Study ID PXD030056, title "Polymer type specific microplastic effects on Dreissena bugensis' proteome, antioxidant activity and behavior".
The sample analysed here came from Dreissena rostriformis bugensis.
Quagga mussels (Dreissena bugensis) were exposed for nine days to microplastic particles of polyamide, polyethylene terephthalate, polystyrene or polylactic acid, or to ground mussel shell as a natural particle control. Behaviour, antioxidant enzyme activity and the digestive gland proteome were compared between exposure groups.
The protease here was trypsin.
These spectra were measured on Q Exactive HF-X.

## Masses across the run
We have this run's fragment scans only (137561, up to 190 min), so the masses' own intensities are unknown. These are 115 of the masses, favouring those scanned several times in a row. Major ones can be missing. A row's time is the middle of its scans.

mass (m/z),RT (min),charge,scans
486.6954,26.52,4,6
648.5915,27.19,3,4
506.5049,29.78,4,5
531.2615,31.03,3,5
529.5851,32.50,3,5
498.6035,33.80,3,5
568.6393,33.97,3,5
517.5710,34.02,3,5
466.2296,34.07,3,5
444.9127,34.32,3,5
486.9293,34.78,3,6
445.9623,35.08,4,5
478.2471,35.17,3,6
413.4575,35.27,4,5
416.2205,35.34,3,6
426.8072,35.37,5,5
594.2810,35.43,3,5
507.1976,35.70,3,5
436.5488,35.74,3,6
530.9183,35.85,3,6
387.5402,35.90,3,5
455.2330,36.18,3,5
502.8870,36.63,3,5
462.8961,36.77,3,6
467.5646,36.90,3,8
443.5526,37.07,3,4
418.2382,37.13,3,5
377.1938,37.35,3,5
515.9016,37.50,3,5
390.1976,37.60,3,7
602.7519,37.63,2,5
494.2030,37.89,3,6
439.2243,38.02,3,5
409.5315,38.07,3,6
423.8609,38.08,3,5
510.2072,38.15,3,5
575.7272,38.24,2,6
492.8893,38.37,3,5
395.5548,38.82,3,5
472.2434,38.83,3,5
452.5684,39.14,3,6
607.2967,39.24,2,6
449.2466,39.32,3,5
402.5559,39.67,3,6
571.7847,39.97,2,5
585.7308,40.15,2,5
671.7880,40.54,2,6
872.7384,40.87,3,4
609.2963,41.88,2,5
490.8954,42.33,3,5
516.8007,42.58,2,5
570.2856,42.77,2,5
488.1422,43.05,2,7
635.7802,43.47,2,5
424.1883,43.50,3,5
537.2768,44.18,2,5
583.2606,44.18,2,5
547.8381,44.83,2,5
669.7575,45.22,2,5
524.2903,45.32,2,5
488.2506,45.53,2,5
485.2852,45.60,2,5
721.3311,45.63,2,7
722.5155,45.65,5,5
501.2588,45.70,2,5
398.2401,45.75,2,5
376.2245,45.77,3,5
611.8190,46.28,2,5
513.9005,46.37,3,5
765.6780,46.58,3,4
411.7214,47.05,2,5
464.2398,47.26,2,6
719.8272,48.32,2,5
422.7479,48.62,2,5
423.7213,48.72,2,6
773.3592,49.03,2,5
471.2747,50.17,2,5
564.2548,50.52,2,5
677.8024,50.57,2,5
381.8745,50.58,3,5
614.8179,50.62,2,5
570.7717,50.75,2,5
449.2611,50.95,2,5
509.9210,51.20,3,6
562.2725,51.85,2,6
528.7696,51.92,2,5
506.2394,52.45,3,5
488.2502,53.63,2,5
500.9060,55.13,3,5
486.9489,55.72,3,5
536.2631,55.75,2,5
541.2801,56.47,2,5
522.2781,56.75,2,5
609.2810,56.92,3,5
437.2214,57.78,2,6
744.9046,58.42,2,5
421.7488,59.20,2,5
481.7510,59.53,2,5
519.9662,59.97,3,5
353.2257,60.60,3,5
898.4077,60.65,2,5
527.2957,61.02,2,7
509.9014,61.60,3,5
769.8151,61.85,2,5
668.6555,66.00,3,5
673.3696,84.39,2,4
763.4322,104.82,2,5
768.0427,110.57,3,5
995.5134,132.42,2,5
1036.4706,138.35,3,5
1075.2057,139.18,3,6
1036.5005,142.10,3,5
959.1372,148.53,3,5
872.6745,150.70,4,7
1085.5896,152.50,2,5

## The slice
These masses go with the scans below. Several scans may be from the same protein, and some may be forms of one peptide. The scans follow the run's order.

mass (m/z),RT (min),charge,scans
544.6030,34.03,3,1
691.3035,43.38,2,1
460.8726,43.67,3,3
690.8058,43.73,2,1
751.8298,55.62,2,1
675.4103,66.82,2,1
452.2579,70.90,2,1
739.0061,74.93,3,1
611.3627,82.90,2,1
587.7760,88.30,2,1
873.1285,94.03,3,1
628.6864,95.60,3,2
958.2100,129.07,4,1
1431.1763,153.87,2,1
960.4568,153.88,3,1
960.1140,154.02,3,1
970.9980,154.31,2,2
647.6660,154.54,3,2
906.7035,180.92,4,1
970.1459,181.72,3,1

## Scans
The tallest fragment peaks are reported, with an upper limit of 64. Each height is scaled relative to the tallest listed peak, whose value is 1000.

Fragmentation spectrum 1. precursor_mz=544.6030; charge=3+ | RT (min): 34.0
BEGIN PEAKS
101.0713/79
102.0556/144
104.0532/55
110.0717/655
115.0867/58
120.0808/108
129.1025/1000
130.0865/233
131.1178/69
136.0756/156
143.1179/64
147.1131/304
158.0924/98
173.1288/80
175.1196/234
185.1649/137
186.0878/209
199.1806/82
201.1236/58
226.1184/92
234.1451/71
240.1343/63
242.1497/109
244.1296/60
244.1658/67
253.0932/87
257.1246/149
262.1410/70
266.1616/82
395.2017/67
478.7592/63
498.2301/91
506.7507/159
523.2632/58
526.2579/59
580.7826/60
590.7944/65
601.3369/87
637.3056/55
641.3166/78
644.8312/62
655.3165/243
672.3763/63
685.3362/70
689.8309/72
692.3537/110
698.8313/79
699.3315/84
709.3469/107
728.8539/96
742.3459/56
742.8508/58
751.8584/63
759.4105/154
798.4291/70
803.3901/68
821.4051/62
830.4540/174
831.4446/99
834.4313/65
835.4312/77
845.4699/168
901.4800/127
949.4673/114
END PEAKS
Fragment assignments:
- y1, 147.11
- y2, 234.15
- b4, 498.23
- b8++, 506.75
- b10++, 590.79
- b11++, 655.32
- b12++, 698.83
- b13++, 742.35
- y1-H2O, 129.10
- y1-NH3, 130.09
- b5-NH3, 637.31
- b12-H2O++, 689.83
- immonium E, 102.06
- immonium F, 120.08
- b12++ isotope, 699.33
- b13++ isotope, 742.85
Possible sequences:
- RPEDRPFNPAESSK with an M+2 precursor - 90%
Protein: FHF complex subunit HOOK-interacting protein C-terminal domain-containing protein (DPMN_112262, A0A9D4QPK7, Dreissena polymorpha)

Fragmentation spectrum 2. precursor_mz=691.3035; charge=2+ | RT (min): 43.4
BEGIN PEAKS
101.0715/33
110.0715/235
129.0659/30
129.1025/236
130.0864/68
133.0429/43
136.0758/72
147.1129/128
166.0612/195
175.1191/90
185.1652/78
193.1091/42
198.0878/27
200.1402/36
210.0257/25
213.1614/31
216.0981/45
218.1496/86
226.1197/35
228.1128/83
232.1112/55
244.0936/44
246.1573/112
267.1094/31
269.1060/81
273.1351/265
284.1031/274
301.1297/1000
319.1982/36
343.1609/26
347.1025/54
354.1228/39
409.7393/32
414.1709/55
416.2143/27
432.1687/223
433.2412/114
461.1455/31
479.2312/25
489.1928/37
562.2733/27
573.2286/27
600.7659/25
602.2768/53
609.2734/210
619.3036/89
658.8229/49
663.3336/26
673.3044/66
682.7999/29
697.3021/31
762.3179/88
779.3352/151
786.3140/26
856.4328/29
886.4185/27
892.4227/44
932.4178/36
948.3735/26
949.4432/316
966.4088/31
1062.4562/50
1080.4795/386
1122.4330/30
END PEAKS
Fragment assignments:
- y1, 147.11
- y2, 218.15
- y3, 319.20
- y4, 433.24
- y6, 619.30
- y7, 779.34
- y8, 892.42
- y9, 949.44
- y10, 1080.48
- b2, 301.13
- b3, 432.17
- b4, 489.19
- b5, 602.28
- b8, 948.37
- y1-H2O, 129.10
- y1-NH3, 130.09
- y2-H2O, 200.14
- y4-NH3, 416.21
- y9-NH3, 932.42
- b10-H2O++, 573.23
- a2, 273.14
- int. NT-H2O, 198.09
- int. NT, 216.10
- int. EN, 244.09
- int. C[+57.0215]GE, 347.10
- int. C[+57.0215]GEN, 461.15
- immonium H, 110.07
- immonium C(cam), 133.04
Possible sequences:
- FH[+15.9949]MGIC[+57.0215]GENTAK with an M+1 precursor - 99%
Protein: acetyl-CoA C-acetyltransferase (DPMN_055698, A0A9D4CQF0, Dreissena polymorpha)

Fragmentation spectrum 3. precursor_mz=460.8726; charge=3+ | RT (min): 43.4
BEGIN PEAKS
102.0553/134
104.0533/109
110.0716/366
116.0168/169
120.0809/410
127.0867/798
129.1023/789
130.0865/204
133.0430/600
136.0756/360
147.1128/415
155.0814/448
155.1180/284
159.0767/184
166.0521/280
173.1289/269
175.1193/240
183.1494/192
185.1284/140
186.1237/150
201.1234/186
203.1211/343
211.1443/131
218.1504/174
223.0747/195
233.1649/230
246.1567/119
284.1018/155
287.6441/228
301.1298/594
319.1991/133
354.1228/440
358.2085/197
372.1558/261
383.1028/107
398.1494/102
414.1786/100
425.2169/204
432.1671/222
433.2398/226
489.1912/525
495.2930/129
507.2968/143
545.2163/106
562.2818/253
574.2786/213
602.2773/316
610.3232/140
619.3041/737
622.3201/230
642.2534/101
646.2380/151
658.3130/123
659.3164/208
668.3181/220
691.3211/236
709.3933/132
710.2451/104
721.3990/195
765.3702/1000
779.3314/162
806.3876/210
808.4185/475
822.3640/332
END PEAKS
Fragment assignments:
- y1, 147.11
- y2, 218.15
- y3, 319.20
- y4, 433.24
- y5, 562.28
- y6, 619.30
- y7, 779.33
- b3, 432.17
- b4, 489.19
- b5, 602.28
- y1-H2O, 129.10
- y1-NH3, 130.09
- y2-NH3, 201.12
- a5, 574.28
- immonium E, 102.06
- immonium M, 104.05
- immonium H, 110.07
- immonium F, 120.08
- immonium C(cam), 133.04
Possible sequences:
- FHM[+15.9949]GIC[+57.0215]GENTAK - 50%
- FH[+15.9949]MGIC[+57.0215]GENTAK - 50%
Protein: acetyl-CoA C-acetyltransferase (DPMN_055698, A0A9D4CQF0, Dreissena polymorpha)

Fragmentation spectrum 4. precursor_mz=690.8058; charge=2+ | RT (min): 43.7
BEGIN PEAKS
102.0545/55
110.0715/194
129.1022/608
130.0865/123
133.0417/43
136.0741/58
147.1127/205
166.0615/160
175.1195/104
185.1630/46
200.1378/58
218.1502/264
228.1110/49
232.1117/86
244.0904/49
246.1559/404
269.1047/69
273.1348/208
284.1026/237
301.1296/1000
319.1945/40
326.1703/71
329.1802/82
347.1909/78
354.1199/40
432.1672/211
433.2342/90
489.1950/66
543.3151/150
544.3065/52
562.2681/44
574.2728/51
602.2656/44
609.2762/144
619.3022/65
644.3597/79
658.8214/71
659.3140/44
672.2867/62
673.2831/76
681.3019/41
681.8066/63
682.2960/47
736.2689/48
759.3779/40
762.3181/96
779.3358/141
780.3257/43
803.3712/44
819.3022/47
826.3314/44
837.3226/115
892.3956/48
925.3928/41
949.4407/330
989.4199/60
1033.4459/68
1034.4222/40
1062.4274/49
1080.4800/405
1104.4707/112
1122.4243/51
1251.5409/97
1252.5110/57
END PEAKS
Fragment assignments:
- y1, 147.11
- y2, 218.15
- y3, 319.19
- y4, 433.23
- y6, 619.30
- y7, 779.34
- y9, 949.44
- y10, 1080.48
- b2, 301.13
- b3, 432.17
- b4, 489.20
- b5, 602.27
- b6, 762.32
- b9, 1062.43
- y1-H2O, 129.10
- y1-NH3, 130.09
- y2-H2O, 200.14
- a2, 273.13
- a9, 1034.42
- p-H2O++, 681.81
- p-NH3++, 682.30
- int. EN, 244.09
- immonium E, 102.05
- immonium H, 110.07
- immonium C(cam), 133.04
Possible sequences:
- FH[+15.9949]MGIC[+57.0215]GENTAK - 99%
Protein: acetyl-CoA C-acetyltransferase (DPMN_055698, A0A9D4CQF0, Dreissena polymorpha)

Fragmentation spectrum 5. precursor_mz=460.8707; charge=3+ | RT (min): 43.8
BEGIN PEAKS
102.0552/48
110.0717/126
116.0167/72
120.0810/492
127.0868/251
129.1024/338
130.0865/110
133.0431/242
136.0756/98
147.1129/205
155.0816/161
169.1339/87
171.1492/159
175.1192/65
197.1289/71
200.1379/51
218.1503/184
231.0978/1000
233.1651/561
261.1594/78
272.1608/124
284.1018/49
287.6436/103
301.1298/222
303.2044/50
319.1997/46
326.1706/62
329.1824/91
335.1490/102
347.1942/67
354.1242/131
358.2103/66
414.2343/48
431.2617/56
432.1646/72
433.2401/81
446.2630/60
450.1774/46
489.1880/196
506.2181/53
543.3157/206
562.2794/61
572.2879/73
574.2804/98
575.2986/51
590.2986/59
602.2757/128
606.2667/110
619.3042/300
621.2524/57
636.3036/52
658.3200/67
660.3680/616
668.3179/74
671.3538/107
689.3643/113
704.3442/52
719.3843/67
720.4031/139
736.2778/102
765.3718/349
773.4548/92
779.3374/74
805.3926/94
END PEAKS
The same neutral mass as scan 4, at another charge and at about the same time. A modification may sit on another residue here, which would move the fragments between the two sites. The peaks in common include that scan's b4, b5, y1, y2, y3, y4, y6 and y7.
Fragment assignments:
- y1, 147.11
- y2, 218.15
- y3, 319.20
- y4, 433.24
- y5, 562.28
- y6, 619.30
- y7, 779.34
- b3, 432.16
- b4, 489.19
- b5, 602.28
- y1-H2O, 129.10
- y1-NH3, 130.09
- y2-H2O, 200.14
- a5, 574.28
- immonium E, 102.06
- immonium H, 110.07
- immonium F, 120.08
- immonium C(cam), 133.04
Possible sequences:
- FHM[+15.9949]GIC[+57.0215]GENTAK - 70%
- FH[+15.9949]MGIC[+57.0215]GENTAK - 30%
Protein: acetyl-CoA C-acetyltransferase (DPMN_055698, A0A9D4CQF0, Dreissena polymorpha)

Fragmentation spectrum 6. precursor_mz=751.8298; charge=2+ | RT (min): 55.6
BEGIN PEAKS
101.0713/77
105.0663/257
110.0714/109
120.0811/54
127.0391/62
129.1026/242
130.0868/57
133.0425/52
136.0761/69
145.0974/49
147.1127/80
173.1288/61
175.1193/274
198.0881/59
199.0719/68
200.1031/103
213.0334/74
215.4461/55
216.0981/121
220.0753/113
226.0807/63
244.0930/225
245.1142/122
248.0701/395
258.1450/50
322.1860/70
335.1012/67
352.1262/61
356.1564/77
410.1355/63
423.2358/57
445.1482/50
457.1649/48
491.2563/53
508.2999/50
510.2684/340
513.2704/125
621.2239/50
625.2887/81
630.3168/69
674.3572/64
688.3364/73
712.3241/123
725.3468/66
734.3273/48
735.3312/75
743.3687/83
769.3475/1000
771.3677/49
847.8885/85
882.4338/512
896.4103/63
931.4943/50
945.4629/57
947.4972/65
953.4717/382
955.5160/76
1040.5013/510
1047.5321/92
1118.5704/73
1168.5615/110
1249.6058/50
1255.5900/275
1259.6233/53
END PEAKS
Fragment assignments:
- y1, 175.12
- y2, 322.19
- y3, 423.24
- y4, 510.27
- y5, 625.29
- y6, 712.32
- y7, 769.35
- y8, 882.43
- y9, 953.47
- y10, 1040.50
- y11, 1168.56
- y12, 1255.59
- b2, 248.07
- b3, 335.10
- b6, 621.22
- b4-H2O, 445.15
- a2, 220.08
- int. SQ-H2O, 198.09
- int. SQ, 216.10
- int. IGS, 258.15
- immonium Q, 101.07
- immonium F, 120.08
- immonium C(cam), 133.04
Possible sequences:
- SC[+57.0215]SQSAIGSDSTFR - 99%
Protein: Uncharacterized protein (DPMN_138665, A0A9D4JFU6, Dreissena polymorpha)

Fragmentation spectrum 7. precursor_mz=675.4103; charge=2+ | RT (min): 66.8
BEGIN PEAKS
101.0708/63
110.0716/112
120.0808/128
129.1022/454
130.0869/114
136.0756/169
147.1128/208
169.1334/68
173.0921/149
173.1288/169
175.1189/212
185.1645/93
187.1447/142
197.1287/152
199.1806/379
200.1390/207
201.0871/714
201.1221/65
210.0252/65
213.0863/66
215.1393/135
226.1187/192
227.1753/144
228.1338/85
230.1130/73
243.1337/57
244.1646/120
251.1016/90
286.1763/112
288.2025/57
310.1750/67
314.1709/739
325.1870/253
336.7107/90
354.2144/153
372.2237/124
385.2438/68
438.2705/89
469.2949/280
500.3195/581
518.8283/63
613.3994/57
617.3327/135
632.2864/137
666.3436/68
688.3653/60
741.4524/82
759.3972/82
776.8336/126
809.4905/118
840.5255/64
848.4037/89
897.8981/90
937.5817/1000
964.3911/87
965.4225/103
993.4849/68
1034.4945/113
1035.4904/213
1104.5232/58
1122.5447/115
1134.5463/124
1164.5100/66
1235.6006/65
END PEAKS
Fragment assignments:
- y1, 147.11
- y4, 500.32
- y5, 613.40
- y7, 840.53
- y8, 937.58
- y8++, 469.29
- y9++, 518.83
- b2, 201.09
- b3, 314.17
- y1-H2O, 129.10
- y1-NH3, 130.09
- a2, 173.09
- a3, 286.18
- int. PVQ, 325.19
- int. PQK, 354.21
- int. PVQI, 438.27
- immonium Q, 101.07
Possible sequences:
- AEIVPVQIPQKK - 99%
Protein: a variant or close relative of acetyl-CoA C-acetyltransferase (DPMN_055698, A0A9D4CQF0, Dreissena polymorpha)

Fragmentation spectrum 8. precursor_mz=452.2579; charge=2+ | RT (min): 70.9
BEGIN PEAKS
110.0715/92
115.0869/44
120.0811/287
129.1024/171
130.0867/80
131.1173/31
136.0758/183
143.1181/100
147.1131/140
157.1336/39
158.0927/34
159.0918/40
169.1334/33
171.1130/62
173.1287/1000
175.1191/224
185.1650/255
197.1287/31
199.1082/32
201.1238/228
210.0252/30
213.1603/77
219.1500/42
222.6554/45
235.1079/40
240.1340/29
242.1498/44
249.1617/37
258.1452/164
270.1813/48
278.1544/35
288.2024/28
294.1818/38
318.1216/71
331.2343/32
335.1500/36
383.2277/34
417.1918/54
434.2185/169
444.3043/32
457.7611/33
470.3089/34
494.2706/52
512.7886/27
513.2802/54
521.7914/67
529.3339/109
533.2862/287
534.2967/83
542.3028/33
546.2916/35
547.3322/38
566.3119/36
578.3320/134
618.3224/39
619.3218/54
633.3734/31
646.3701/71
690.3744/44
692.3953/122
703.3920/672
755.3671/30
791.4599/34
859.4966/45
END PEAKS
Fragment assignments:
- y1, 175.12
- y2, 335.15
- y3, 434.22
- y4, 533.29
- y5, 646.37
- y6, 703.39
- b2, 201.12
- b3, 258.15
- y1-NH3, 158.09
- y2-NH3, 318.12
- y3-NH3, 417.19
- b3-H2O, 240.13
- a2, 173.13
- int. LG-CO, 143.12
- int. LG, 171.11
- int. LV-CO, 185.17
- int. LV, 213.16
- int. GLV, 270.18
Possible sequences:
- SLGLVVC[+57.0215]R - 95%
Protein: U6 snRNA-associated Sm-like protein LSm7 (DPMN_031309, A0A9D4RH74, Dreissena polymorpha)

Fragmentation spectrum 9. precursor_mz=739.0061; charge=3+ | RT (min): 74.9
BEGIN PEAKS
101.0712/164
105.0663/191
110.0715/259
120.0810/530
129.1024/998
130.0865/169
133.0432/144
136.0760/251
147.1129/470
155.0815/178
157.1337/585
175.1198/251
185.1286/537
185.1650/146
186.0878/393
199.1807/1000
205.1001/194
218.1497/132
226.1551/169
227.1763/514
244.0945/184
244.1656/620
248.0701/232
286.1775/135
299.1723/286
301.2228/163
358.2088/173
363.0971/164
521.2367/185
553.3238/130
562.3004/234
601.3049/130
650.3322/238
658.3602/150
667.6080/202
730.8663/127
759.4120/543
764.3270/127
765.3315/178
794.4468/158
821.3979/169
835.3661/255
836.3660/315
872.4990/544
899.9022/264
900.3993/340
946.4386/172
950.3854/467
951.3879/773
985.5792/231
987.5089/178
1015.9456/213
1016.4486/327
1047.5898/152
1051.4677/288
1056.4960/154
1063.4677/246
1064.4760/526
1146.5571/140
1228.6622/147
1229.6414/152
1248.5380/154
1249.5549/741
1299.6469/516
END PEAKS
Fragment assignments:
- y1, 147.11
- y2, 244.17
- y3, 358.21
- y5, 562.30
- y7, 821.40
- y12, 1299.65
- y12++, 650.33
- y16++, 899.90
- y18++, 1015.95
- y19++, 1051.47
- b2, 185.13
- b3, 286.18
- y1-H2O, 129.10
- y1-NH3, 130.09
- y2-H2O, 226.16
- a2, 157.13
- int. SC[+57.0215]D, 363.10
- immonium Q, 101.07
- immonium H, 110.07
- immonium F, 120.08
- immonium C(cam), 133.04
- y16++ isotope, 900.40
- y18++ isotope, 1016.45
Possible sequences:
- IATMSC[+57.0215]DHPGPVQC[+57.0215]VGFNPK - 99%
Protein: WD repeat-containing protein 82 (DPMN_117629, A0A9D4GF10, Dreissena polymorpha)

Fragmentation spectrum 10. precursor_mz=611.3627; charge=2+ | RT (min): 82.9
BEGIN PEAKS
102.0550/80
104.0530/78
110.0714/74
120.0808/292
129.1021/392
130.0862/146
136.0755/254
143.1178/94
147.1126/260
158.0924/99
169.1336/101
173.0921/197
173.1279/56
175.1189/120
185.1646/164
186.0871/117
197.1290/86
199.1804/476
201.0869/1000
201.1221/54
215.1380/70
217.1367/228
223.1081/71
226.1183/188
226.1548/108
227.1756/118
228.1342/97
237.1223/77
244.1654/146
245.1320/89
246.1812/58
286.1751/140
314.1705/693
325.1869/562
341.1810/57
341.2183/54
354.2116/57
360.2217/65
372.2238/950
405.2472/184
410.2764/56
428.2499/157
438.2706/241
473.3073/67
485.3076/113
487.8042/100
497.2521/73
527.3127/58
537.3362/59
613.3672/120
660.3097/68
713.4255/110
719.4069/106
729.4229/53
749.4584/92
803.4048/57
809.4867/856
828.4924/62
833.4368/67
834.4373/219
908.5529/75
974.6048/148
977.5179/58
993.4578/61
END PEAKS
Compared with scan 7, this peptide measures about 128.10 Da lighter. Shared peaks include scan 7's b2, b3 and y1. Moved by the same mass, divided by the ion's charge: scan 7's y4 to 372.22 (y3 here), y5 to 485.31 (y4 here), y8 to 809.49 (y7 here), y8++ to 405.25 (y7++ here).
Fragment assignments:
- y1, 147.11
- y3, 372.22
- y4, 485.31
- y5, 613.37
- y7, 809.49
- y7++, 405.25
- y8, 908.55
- b2, 201.09
- b3, 314.17
- y1-H2O, 129.10
- y1-NH3, 130.09
- y3-H2O, 354.21
- b7-H2O, 719.41
- a2, 173.09
- a3, 286.18
- int. VP-CO, 169.13
- int. VP, 197.13
- int. PQ, 226.12
- int. VQ, 228.13
- int. PVQ, 325.19
- int. PVQI, 438.27
- immonium E, 102.06
Possible sequences:
- AEIVPVQIPQK - 98%
Protein: a variant or close relative of acetyl-CoA C-acetyltransferase (DPMN_055698, A0A9D4CQF0, Dreissena polymorpha)
Apparently also in the isolation window: IINADTDDPKYIINVK, charge 3, m/z 611.33; its peaks: b2 227.18, y2 246.18, b3 341.22, y3 360.22, y4 473.31, y6 749.46, y8 974.60

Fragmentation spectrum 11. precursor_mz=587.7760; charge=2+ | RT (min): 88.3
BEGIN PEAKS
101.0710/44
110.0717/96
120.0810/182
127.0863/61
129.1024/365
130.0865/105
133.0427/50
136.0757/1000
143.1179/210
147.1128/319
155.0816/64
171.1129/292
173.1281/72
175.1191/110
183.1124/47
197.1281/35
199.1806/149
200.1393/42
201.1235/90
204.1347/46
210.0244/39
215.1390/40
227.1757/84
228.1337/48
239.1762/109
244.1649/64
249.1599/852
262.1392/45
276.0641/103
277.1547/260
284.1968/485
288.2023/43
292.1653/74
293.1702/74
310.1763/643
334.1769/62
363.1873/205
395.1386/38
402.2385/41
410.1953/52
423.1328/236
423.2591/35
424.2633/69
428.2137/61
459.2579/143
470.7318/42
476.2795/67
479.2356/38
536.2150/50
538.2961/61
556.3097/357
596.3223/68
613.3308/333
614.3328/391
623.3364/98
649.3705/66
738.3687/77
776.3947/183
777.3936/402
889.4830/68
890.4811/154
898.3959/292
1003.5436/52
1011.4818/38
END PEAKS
Fragment assignments:
- y1, 147.11
- y2, 262.14
- y3, 363.19
- y5, 623.34
- y6, 738.37
- y7, 898.40
- y8, 1011.48
- b2, 277.15
- y1-H2O, 129.10
- y1-NH3, 130.09
- a2, 249.16
- int. C[+57.0215]DF, 423.13
- int. IC[+57.0215]DF, 536.22
- immonium F, 120.08
- immonium C(cam), 133.04
- immonium Y, 136.08
Possible sequences:
- YIC[+57.0215]DFITDK - 99%
Protein: Methyltransferase domain-containing protein (DPMN_076848, A0A9D4BQU6, Dreissena polymorpha)

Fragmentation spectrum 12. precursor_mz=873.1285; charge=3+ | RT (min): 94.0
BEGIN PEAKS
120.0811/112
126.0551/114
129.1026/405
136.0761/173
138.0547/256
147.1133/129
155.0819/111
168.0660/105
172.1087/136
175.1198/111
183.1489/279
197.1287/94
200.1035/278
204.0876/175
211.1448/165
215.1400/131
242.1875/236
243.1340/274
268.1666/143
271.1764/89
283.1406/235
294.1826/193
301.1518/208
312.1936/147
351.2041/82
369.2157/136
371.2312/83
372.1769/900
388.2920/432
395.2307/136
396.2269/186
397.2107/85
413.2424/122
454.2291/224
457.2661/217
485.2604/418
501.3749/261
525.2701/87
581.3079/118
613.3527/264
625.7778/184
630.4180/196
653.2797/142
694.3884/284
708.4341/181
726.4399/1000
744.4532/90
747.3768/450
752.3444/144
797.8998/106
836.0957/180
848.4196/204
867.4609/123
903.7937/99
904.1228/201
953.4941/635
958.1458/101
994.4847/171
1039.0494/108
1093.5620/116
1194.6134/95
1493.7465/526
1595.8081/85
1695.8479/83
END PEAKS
Fragment assignments:
- y1, 147.11
- y6, 653.28
- y7, 752.34
- y9, 994.48
- y10, 1093.56
- y11, 1194.61
- y14, 1493.75
- y14++, 747.38
- y15++, 797.90
- y16, 1695.85
- y16++, 848.42
- y18++, 953.49
- b2, 200.10
- b3, 301.15
- y1-H2O, 129.10
- b3-H2O, 283.14
- b4-H2O, 396.23
- b4-NH3, 397.21
- b5-NH3, 454.23
- b6-NH3, 525.27
- b7-H2O, 581.31
- b8-H2O, 694.39
- a2, 172.11
- p-NH3+++, 867.46
- int. GLP, 268.17
- int. PIT-H2O, 294.18
- int. PIT, 312.19
- int. PITT, 413.24
Possible sequences:
- QATLGAGLPITTPTTTVNKVC[+57.0215]ASGMK - 90%
Protein: acetyl-CoA C-acetyltransferase (DPMN_055698, A0A9D4CQF0, Dreissena polymorpha)

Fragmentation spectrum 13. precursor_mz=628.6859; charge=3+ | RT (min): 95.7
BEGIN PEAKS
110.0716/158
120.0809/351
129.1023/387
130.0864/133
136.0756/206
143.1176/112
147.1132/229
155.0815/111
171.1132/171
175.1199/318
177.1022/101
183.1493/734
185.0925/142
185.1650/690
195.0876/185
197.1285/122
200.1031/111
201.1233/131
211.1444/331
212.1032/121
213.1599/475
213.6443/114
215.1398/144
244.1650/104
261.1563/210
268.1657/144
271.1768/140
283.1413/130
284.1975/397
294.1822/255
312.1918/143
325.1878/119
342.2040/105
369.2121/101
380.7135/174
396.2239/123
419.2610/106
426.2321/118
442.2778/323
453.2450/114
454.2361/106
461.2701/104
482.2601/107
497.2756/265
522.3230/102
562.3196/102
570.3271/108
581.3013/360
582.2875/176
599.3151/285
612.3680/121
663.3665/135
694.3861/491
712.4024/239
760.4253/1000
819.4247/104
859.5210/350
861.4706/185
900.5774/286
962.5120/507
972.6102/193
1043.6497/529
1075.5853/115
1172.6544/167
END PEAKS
Compared with scan 12, this peptide measures about 733.33 Da lighter. The peaks in common include that scan's b2 and y1. Shifted by that mass, divided by the ion's charge: that scan's y9 to 261.16 (y2 here), y14 to 760.43 (y7 here), y14++ to 380.71 (y7++ here), y16 to 962.51 (y9 here).
Fragment assignments:
- y1, 147.11
- y2, 261.16
- y4, 461.27
- y5, 562.32
- y6, 663.37
- y7, 760.43
- y7++, 380.71
- y8, 861.47
- y9, 962.51
- y11, 1172.65
- b2, 200.10
- b7, 599.32
- b8, 712.40
- y1-H2O, 129.10
- y1-NH3, 130.09
- b3-H2O, 283.14
- b4-H2O, 396.22
- b5-H2O, 453.25
- b5-NH3, 454.24
- b7-H2O, 581.30
- b7-NH3, 582.29
- b8-H2O, 694.39
- int. GLP, 268.17
- int. PIT-H2O, 294.18
- int. PIT, 312.19
Possible sequences:
- QATLGAGLPITTPTTTVNK - 99%
Protein: acetyl-CoA C-acetyltransferase (DPMN_055698, A0A9D4CQF0, Dreissena polymorpha)

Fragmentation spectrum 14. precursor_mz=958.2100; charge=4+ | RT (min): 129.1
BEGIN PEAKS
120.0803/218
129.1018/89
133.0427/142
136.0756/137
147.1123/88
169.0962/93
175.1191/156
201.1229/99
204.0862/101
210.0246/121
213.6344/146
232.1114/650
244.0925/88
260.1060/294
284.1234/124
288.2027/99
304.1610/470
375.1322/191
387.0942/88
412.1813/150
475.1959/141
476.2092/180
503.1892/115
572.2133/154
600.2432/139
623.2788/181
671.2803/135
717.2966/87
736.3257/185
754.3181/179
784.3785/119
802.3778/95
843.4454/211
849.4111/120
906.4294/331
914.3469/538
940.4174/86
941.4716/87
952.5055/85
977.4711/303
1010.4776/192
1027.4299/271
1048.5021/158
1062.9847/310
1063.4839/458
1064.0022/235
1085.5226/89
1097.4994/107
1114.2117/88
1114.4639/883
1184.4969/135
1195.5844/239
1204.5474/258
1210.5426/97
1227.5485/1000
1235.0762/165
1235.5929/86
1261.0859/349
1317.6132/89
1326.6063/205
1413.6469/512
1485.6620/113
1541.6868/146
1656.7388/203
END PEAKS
Fragment assignments:
- y1, 147.11
- y6, 736.33
- y7, 849.41
- y8, 906.43
- y9, 977.47
- y10, 1048.50
- y11, 1195.58
- b10, 1184.50
- b19++, 1062.98
- b22++, 1204.55
- b23++, 1261.09
- b24++, 1317.61
- y1-H2O, 129.10
- int. PEG, 284.12
- immonium F, 120.08
- immonium C(cam), 133.04
- b19++ isotope, 1063.48
Possible sequences:
- SQNC[+57.0215]QGQMHLPGRPVATFDPEGLIFAAGINSEC[+57.0215]VK with an M+1 precursor - 90%
Protein: WD repeat-containing protein 82 (DPMN_117629, A0A9D4GF10, Dreissena polymorpha)

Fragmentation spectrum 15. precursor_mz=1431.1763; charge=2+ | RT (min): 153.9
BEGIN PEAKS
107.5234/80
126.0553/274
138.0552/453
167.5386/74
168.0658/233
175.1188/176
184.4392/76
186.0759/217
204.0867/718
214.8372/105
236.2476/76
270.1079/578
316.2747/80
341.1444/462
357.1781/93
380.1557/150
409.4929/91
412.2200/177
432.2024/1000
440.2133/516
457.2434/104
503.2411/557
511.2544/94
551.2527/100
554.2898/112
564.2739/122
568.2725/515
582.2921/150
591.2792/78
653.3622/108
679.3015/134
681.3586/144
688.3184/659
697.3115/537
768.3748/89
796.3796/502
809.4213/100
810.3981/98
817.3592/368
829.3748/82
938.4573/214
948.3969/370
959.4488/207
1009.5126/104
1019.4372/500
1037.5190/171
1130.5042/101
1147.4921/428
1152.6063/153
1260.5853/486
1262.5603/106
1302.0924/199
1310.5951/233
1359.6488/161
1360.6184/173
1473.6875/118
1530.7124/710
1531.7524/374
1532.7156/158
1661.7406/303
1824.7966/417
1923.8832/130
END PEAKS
Fragment assignments:
- y1, 175.12
- y3, 432.20
- y4, 503.24
- y6, 688.32
- y7, 817.36
- y8, 948.40
- y9, 1019.44
- y10, 1147.49
- y11, 1260.59
- y12, 1359.65
- y13, 1473.69
- y14, 1530.71
- y15, 1661.74
- y16, 1824.80
- y17, 1923.88
- y24++, 1310.60
- b6, 511.25
- b7, 582.29
- b8, 681.36
- b9, 809.42
- b10, 938.46
- b11, 1037.52
- y24-NH3++, 1302.09
- b7-H2O, 564.27
- a7, 554.29
- a8, 653.36
- int. PGD, 270.11
- int. PGDA, 341.14
- int. VQE, 357.18
- int. PGDAV, 440.21
- int. PGDAVQ, 568.27
Possible sequences:
- AGIPGDAVQEVYMGNVLQAMEGQAPC[+57.0215]R - 99%
Protein: acetyl-CoA C-acetyltransferase (DPMN_055698, A0A9D4CQF0, Dreissena polymorpha)

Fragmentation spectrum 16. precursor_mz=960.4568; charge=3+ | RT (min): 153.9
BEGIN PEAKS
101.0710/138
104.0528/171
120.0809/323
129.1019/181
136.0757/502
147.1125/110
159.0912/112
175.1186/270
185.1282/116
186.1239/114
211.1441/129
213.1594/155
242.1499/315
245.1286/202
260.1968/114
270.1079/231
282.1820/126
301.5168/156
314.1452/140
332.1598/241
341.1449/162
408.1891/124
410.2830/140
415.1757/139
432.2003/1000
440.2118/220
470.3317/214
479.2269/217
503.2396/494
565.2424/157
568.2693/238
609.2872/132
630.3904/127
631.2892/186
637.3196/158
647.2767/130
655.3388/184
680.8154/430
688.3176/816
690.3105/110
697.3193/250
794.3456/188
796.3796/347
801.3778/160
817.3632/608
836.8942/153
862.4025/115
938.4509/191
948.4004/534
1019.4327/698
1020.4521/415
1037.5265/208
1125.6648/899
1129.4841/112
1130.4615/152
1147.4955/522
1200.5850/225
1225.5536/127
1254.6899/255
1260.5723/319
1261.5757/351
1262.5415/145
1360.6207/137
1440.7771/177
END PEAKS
Fragment assignments:
- y1, 175.12
- y3, 432.20
- y4, 503.24
- y5, 631.29
- y6, 688.32
- y7, 817.36
- y8, 948.40
- y9, 1019.43
- y10, 1147.50
- y11, 1260.57
- b3, 242.15
- b10, 938.45
- b11, 1037.53
- b12, 1200.59
- y3-NH3, 415.18
- y10-H2O, 1129.48
- y10-NH3, 1130.46
- y10-H2O++, 565.24
- y23-NH3++, 1261.58
- a2, 101.07
- int. IP, 211.14
- int. VL, 213.16
- int. PGD, 270.11
- int. PGDA, 341.14
- int. PGDAV, 440.21
- int. PGDAVQ, 568.27
- immonium M, 104.05
- immonium Y, 136.08
Possible sequences:
- AGIPGDAVQEVYM[+15.9949]GNVLQAMEGQAPC[+57.0215]R with an M+2 precursor - 95%
Protein: acetyl-CoA C-acetyltransferase (DPMN_055698, A0A9D4CQF0, Dreissena polymorpha)

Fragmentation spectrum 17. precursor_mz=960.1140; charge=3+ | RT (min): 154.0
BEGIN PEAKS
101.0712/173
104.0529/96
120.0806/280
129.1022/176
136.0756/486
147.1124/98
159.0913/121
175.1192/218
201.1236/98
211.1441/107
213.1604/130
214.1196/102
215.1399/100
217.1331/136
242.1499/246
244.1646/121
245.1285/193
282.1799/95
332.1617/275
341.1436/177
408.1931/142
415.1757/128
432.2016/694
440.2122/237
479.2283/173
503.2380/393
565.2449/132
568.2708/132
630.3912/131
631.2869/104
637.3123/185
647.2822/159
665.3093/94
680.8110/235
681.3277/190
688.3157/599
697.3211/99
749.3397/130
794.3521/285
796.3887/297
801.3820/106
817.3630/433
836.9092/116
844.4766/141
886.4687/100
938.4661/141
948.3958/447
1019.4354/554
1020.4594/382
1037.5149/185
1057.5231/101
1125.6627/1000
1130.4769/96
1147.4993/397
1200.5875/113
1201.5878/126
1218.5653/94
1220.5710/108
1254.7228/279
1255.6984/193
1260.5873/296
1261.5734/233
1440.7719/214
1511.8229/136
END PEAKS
Fragment assignments:
- y1, 175.12
- y3, 432.20
- y4, 503.24
- y5, 631.29
- y6, 688.32
- y7, 817.36
- y8, 948.40
- y9, 1019.44
- y10, 1147.50
- y11, 1260.59
- b3, 242.15
- b10, 938.47
- b11, 1037.51
- b12, 1200.59
- y3-NH3, 415.18
- y10-NH3, 1130.48
- y10-H2O++, 565.24
- y23-NH3++, 1261.57
- a2, 101.07
- int. IP, 211.14
- int. VL, 213.16
- int. NV, 214.12
- int. PGDA, 341.14
- int. PGDAV, 440.21
- int. PGDAVQ, 568.27
- immonium M, 104.05
- immonium Y, 136.08
- b12 isotope, 1201.59
Possible sequences:
- AGIPGDAVQEVYM[+15.9949]GNVLQAMEGQAPC[+57.0215]R with an M+1 precursor - 80%
- AGIPGDAVQEVYM[+15.9949]GN[+0.9840]VLQAMEGQAPC[+57.0215]R - 10%
Protein: acetyl-CoA C-acetyltransferase (DPMN_055698, A0A9D4CQF0, Dreissena polymorpha)

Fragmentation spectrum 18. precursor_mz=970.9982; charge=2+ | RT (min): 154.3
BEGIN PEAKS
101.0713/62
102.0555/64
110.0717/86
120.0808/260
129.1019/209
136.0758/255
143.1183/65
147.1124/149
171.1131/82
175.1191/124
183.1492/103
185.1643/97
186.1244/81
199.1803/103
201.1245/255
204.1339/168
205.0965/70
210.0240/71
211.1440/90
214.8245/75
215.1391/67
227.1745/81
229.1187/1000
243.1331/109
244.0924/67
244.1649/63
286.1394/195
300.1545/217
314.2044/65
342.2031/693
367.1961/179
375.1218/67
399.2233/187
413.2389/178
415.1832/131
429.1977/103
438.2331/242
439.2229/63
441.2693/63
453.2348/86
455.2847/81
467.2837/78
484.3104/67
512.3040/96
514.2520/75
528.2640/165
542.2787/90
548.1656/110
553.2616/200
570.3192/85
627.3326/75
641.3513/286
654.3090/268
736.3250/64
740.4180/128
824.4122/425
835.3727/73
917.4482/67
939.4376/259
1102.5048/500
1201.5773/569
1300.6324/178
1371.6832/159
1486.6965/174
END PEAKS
Fragment assignments:
- y1, 147.11
- y2, 204.13
- y3, 367.20
- y4, 438.23
- y5, 553.26
- y6, 654.31
- y8, 824.41
- y9, 939.44
- y10, 1102.50
- y11, 1201.58
- y12, 1300.63
- y13, 1371.68
- y14, 1486.70
- b2, 229.12
- b3, 342.20
- b4, 455.28
- b5, 570.32
- b6, 641.35
- b7, 740.42
- y1-H2O, 129.10
- y2-H2O, 186.12
- a2, 201.12
- a3, 314.20
- int. AV-CO, 143.12
- int. AV, 171.11
- int. LL-CO, 199.18
- int. LT, 215.14
- int. LL, 227.17
- int. EL, 243.13
- int. DAV, 286.14
- int. LDA, 300.15
- int. LDAV, 399.22
- int. LLDA, 413.24
- immonium E, 102.06
- immonium Y, 136.08
Possible sequences:
- VELLDAVVYDGLTDAYGK - 99%
Protein: acetyl-CoA C-acetyltransferase (DPMN_055698, A0A9D4CQF0, Dreissena polymorpha)

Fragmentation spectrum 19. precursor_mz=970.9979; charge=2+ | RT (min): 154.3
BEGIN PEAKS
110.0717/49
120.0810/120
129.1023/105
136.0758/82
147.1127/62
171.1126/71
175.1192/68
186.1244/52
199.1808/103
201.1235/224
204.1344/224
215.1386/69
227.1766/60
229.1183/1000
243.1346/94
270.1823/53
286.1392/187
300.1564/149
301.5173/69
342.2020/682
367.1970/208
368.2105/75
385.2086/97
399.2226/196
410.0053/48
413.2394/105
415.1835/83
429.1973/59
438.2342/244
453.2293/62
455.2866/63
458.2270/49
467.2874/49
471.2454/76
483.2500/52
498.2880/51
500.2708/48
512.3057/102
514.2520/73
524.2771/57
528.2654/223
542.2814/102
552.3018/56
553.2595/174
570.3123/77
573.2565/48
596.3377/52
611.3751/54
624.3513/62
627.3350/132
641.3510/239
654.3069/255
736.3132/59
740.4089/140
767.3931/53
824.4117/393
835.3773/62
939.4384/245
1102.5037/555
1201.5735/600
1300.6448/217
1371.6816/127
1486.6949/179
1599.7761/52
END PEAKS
The same precursor as scan 18 and at about the same time. Recurring here: scan 18's y6, y8, y9, y10, y11, y12, y13 and y14.
Fragment assignments:
- y1, 147.11
- y2, 204.13
- y3, 367.20
- y4, 438.23
- y5, 553.26
- y6, 654.31
- y7, 767.39
- y8, 824.41
- y9, 939.44
- y10, 1102.50
- y11, 1201.57
- y12, 1300.64
- y13, 1371.68
- y14, 1486.69
- y15, 1599.78
- b2, 229.12
- b3, 342.20
- b4, 455.29
- b5, 570.31
- b6, 641.35
- b7, 740.41
- y1-H2O, 129.10
- y2-H2O, 186.12
- b5-H2O, 552.30
- a2, 201.12
- int. AV, 171.11
- int. LL-CO, 199.18
- int. LT, 215.14
- int. LL, 227.18
- int. EL, 243.13
- int. AVV, 270.18
- int. DAV, 286.14
- int. LDA, 300.16
- int. DAVV, 385.21
- int. LDAV, 399.22
- int. LLDA, 413.24
- int. ELLD, 471.25
- immonium Y, 136.08
Possible sequences:
- VELLDAVVYDGLTDAYGK - 99%
Protein: acetyl-CoA C-acetyltransferase (DPMN_055698, A0A9D4CQF0, Dreissena polymorpha)

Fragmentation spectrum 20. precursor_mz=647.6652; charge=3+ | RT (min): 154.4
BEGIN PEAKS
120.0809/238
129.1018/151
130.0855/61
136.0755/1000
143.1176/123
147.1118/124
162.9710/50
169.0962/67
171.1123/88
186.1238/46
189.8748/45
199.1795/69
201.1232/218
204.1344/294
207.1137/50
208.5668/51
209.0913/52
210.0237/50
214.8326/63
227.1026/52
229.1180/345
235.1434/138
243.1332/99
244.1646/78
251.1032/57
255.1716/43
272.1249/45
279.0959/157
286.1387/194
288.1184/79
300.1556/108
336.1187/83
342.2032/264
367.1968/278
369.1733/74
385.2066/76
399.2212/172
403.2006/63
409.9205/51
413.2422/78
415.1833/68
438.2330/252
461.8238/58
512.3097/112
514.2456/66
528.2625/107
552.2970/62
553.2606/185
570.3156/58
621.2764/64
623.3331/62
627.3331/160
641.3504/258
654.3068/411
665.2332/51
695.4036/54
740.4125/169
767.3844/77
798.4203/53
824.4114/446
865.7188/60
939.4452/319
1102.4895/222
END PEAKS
Same neutral mass as scan 19, in a different charge state and at about the same time. Recurring here: that scan's y3, y4, y5, y6, y7, y8, y9 and y10.
Fragment assignments:
- y1, 147.11
- y2, 204.13
- y3, 367.20
- y4, 438.23
- y5, 553.26
- y6, 654.31
- y7, 767.38
- y8, 824.41
- y9, 939.45
- y10, 1102.49
- b2, 229.12
- b3, 342.20
- b5, 570.32
- b6, 641.35
- b7, 740.41
- y1-H2O, 129.10
- y1-NH3, 130.09
- y2-H2O, 186.12
- b5-H2O, 552.30
- b6-H2O, 623.33
- a2, 201.12
- int. AV-CO, 143.12
- int. AV, 171.11
- int. EL, 243.13
- int. YD-CO, 251.10
- int. YD, 279.10
- int. DAV, 286.14
- int. TDA, 288.12
- int. LDA, 300.16
- int. YDG, 336.12
- int. DAVV, 385.21
- int. LDAV, 399.22
- immonium Y, 136.08
Possible sequences:
- VELLDAVVYDGLTDAYGK - 99%
Protein: acetyl-CoA C-acetyltransferase (DPMN_055698, A0A9D4CQF0, Dreissena polymorpha)

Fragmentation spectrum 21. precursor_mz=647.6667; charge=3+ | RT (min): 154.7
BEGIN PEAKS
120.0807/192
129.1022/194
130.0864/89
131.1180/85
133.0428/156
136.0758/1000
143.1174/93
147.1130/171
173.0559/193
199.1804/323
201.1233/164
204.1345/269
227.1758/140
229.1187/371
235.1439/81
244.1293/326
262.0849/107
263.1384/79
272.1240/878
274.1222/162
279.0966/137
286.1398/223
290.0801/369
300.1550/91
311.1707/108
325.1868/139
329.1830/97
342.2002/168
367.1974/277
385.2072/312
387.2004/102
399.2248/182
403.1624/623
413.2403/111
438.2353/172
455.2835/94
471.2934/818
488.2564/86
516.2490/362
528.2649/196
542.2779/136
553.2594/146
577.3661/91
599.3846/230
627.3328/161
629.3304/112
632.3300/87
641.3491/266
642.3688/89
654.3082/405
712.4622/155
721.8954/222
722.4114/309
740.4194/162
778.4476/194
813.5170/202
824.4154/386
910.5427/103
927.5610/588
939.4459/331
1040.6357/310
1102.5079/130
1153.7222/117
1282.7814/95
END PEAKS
The same neutral mass as scan 19, at another charge and at about the same time. Shared peaks include scan 19's y2, y3, y4, y5, y6, y8, y9 and y10.
Fragment assignments:
- y1, 147.11
- y2, 204.13
- y3, 367.20
- y4, 438.24
- y5, 553.26
- y6, 654.31
- y8, 824.42
- y9, 939.45
- y10, 1102.51
- b2, 229.12
- b3, 342.20
- b4, 455.28
- b6, 641.35
- b7, 740.42
- y1-H2O, 129.10
- y1-NH3, 130.09
- b7-H2O, 722.41
- a2, 201.12
- int. DAV, 286.14
- int. LDA, 300.16
- int. DAVV, 385.21
- int. LDAV, 399.22
- int. LLDA, 413.24
- immonium Y, 136.08
Possible sequences:
- VELLDAVVYDGLTDAYGK - 99%
Protein: acetyl-CoA C-acetyltransferase (DPMN_055698, A0A9D4CQF0, Dreissena polymorpha)

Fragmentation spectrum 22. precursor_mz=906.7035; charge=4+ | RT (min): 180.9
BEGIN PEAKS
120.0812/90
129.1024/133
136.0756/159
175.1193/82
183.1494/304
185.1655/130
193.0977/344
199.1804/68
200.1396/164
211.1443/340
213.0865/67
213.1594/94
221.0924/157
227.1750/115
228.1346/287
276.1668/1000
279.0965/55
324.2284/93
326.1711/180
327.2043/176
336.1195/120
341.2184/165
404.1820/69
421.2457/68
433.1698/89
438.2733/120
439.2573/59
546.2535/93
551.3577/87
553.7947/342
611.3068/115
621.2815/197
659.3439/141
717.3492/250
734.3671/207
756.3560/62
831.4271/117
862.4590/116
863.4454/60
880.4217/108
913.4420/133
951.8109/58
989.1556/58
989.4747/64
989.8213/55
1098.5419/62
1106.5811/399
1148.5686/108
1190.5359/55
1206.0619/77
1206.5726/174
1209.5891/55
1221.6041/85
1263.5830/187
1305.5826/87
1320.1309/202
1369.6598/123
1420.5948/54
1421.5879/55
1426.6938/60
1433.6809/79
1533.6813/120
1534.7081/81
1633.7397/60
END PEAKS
Fragment assignments:
- y1, 175.12
- y2, 276.17
- y5, 621.28
- y6, 734.37
- y7, 862.46
- y9, 1106.58
- y9++, 553.79
- y10, 1221.60
- y10++, 611.31
- y12, 1433.68
- y12++, 717.35
- y19++, 1148.57
- y20++, 1206.06
- y21++, 1263.58
- y22++, 1320.13
- y22+++, 880.42
- y23++, 1369.66
- y23+++, 913.44
- y25+++, 989.16
- b2, 221.09
- b3, 336.12
- b4, 433.17
- b5, 546.25
- b6, 659.34
- b7-NH3, 756.36
- a2, 193.10
- int. PL-CO, 183.15
- int. LV-CO, 185.17
- int. LL-CO, 199.18
- int. LN-CO, 200.14
- int. PL, 211.14
- int. DP, 213.09
- int. LV, 213.16
- int. LL, 227.18
- int. LN, 228.13
- int. YD, 279.10
- int. PLL, 324.23
- int. DPL, 326.17
- int. NLV, 327.20
- int. LLN, 341.22
- int. PLLN, 438.27
- int. DPLL, 439.26
- int. PLLNL, 551.36
- immonium F, 120.08
- immonium Y, 136.08
- y20++ isotope, 1206.57
Possible sequences:
- GYDPLLNLVLDDTTEFLRDPDDPFKLTEDTR - 99%
Protein: U6 snRNA-associated Sm-like protein LSm7 (DPMN_031309, A0A9D4RH74, Dreissena polymorpha)

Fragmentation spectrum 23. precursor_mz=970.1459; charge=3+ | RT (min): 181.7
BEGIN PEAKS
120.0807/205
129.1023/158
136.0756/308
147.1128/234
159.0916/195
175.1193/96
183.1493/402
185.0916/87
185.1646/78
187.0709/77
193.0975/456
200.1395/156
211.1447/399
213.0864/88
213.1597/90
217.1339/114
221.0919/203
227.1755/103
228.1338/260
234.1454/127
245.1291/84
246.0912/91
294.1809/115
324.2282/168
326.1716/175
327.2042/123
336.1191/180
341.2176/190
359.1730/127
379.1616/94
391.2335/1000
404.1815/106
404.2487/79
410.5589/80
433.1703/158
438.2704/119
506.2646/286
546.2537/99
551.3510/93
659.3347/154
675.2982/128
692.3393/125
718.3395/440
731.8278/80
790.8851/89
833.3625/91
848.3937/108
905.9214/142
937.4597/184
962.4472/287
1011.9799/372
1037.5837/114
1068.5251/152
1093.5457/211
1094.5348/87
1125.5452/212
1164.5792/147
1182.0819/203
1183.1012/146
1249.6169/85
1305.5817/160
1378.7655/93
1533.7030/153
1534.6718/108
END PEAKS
Compared with scan 22, this peptide measures about 715.37 Da lighter. The peaks in common include scan 22's b2, b3, b4, b5 and b6. Moved by the same mass, divided by the ion's charge: scan 22's y19++ to 790.89 (y13++ here), y20++ to 848.39 (y14++ here), y22++ to 962.45 (y16++ here), y23++ to 1011.98 (y17++ here).
Fragment assignments:
- y1, 147.11
- y2, 294.18
- y3, 391.23
- y4, 506.26
- y6, 718.34
- y7, 833.36
- y10, 1249.62
- y13++, 790.89
- y14++, 848.39
- y16++, 962.45
- y17++, 1011.98
- y18++, 1068.53
- y19++, 1125.55
- y20++, 1182.08
- b2, 221.09
- b3, 336.12
- b4, 433.17
- b5, 546.25
- b6, 659.33
- y1-H2O, 129.10
- a2, 193.10
- int. PL-CO, 183.15
- int. DP-CO, 185.09
- int. LV-CO, 185.16
- int. LN-CO, 200.14
- int. PL, 211.14
- int. DP, 213.09
- int. LV, 213.16
- int. PF-CO, 217.13
- int. LL, 227.18
- int. LN, 228.13
- int. PF, 245.13
- int. PLL, 324.23
- int. DPL, 326.17
- int. NLV, 327.20
- int. LLN, 341.22
- int. PLLN, 438.27
- int. PLLNL, 551.35
- immonium F, 120.08
- immonium Y, 136.08
Possible sequences:
- GYDPLLNLVLDDTTEFLRDPDDPFK - 99%
Protein: U6 snRNA-associated Sm-like protein LSm7 (DPMN_031309, A0A9D4RH74, Dreissena polymorpha)

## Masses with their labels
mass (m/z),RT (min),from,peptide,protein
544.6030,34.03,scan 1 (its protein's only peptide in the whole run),RPEDRPFNPAESSK with an M+2 precursor,FHF complex subunit HOOK-interacting protein C-terminal domain-containing protein (A0A9D4QPK7) (rests on one peptide)
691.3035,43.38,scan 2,FH[+15.9949]MGIC[+57.0215]GENTAK with an M+1 precursor,acetyl-CoA C-acetyltransferase (A0A9D4CQF0)
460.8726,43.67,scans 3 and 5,FHM[+15.9949]GIC[+57.0215]GENTAK (site uncertain),acetyl-CoA C-acetyltransferase (A0A9D4CQF0)
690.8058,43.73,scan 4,FH[+15.9949]MGIC[+57.0215]GENTAK,acetyl-CoA C-acetyltransferase (A0A9D4CQF0)
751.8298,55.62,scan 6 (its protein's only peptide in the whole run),SC[+57.0215]SQSAIGSDSTFR,Uncharacterized protein (A0A9D4JFU6) (rests on one peptide)
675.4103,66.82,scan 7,AEIVPVQIPQKK,a variant or close relative of acetyl-CoA C-acetyltransferase (A0A9D4CQF0)
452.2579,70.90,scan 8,SLGLVVC[+57.0215]R,U6 snRNA-associated Sm-like protein LSm7 (A0A9D4RH74)
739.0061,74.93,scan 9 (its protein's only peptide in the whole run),IATMSC[+57.0215]DHPGPVQC[+57.0215]VGFNPK,WD repeat-containing protein 82 (A0A9D4GF10) (rests on one peptide)
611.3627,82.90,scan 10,AEIVPVQIPQK,a variant or close relative of acetyl-CoA C-acetyltransferase (A0A9D4CQF0)
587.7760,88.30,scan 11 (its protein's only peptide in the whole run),YIC[+57.0215]DFITDK,Methyltransferase domain-containing protein (A0A9D4BQU6) (rests on one peptide)
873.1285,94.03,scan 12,QATLGAGLPITTPTTTVNKVC[+57.0215]ASGMK,acetyl-CoA C-acetyltransferase (A0A9D4CQF0)
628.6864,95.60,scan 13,QATLGAGLPITTPTTTVNK,acetyl-CoA C-acetyltransferase (A0A9D4CQF0)
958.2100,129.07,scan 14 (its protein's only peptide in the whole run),SQNC[+57.0215]QGQMHLPGRPVATFDPEGLIFAAGINSEC[+57.0215]VK with an M+1 precursor,WD repeat-containing protein 82 (A0A9D4GF10) (rests on one peptide)
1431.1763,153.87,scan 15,AGIPGDAVQEVYMGNVLQAMEGQAPC[+57.0215]R,acetyl-CoA C-acetyltransferase (A0A9D4CQF0)
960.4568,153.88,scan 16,AGIPGDAVQEVYM[+15.9949]GNVLQAMEGQAPC[+57.0215]R with an M+2 precursor,acetyl-CoA C-acetyltransferase (A0A9D4CQF0)
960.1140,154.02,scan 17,AGIPGDAVQEVYM[+15.9949]GNVLQAMEGQAPC[+57.0215]R with an M+1 precursor (modification uncertain),acetyl-CoA C-acetyltransferase (A0A9D4CQF0)
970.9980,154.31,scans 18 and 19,VELLDAVVYDGLTDAYGK,acetyl-CoA C-acetyltransferase (A0A9D4CQF0)
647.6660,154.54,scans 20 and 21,VELLDAVVYDGLTDAYGK,acetyl-CoA C-acetyltransferase (A0A9D4CQF0)
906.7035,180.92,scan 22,GYDPLLNLVLDDTTEFLRDPDDPFKLTEDTR,U6 snRNA-associated Sm-like protein LSm7 (A0A9D4RH74)
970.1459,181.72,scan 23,GYDPLLNLVLDDTTEFLRDPDDPFK,U6 snRNA-associated Sm-like protein LSm7 (A0A9D4RH74)

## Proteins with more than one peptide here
- Scans 2, 3, 4, 5, 7, 10, 12, 13, 15, 16, 17, 18, 19, 20 and 21: 7 peptides of acetyl-CoA C-acetyltransferase (DPMN_055698, A0A9D4CQF0, Dreissena polymorpha) or of its close relatives.
- Scans 8, 22 and 23: 3 peptides of U6 snRNA-associated Sm-like protein LSm7 (DPMN_031309, A0A9D4RH74, Dreissena polymorpha). These scans cover residues 55-93 of its 118 residues.
- Scans 9 and 14: 2 peptides of WD repeat-containing protein 82 (DPMN_117629, A0A9D4GF10, Dreissena polymorpha). These scans cover residues 143-177 and 279-298 of its 318 residues.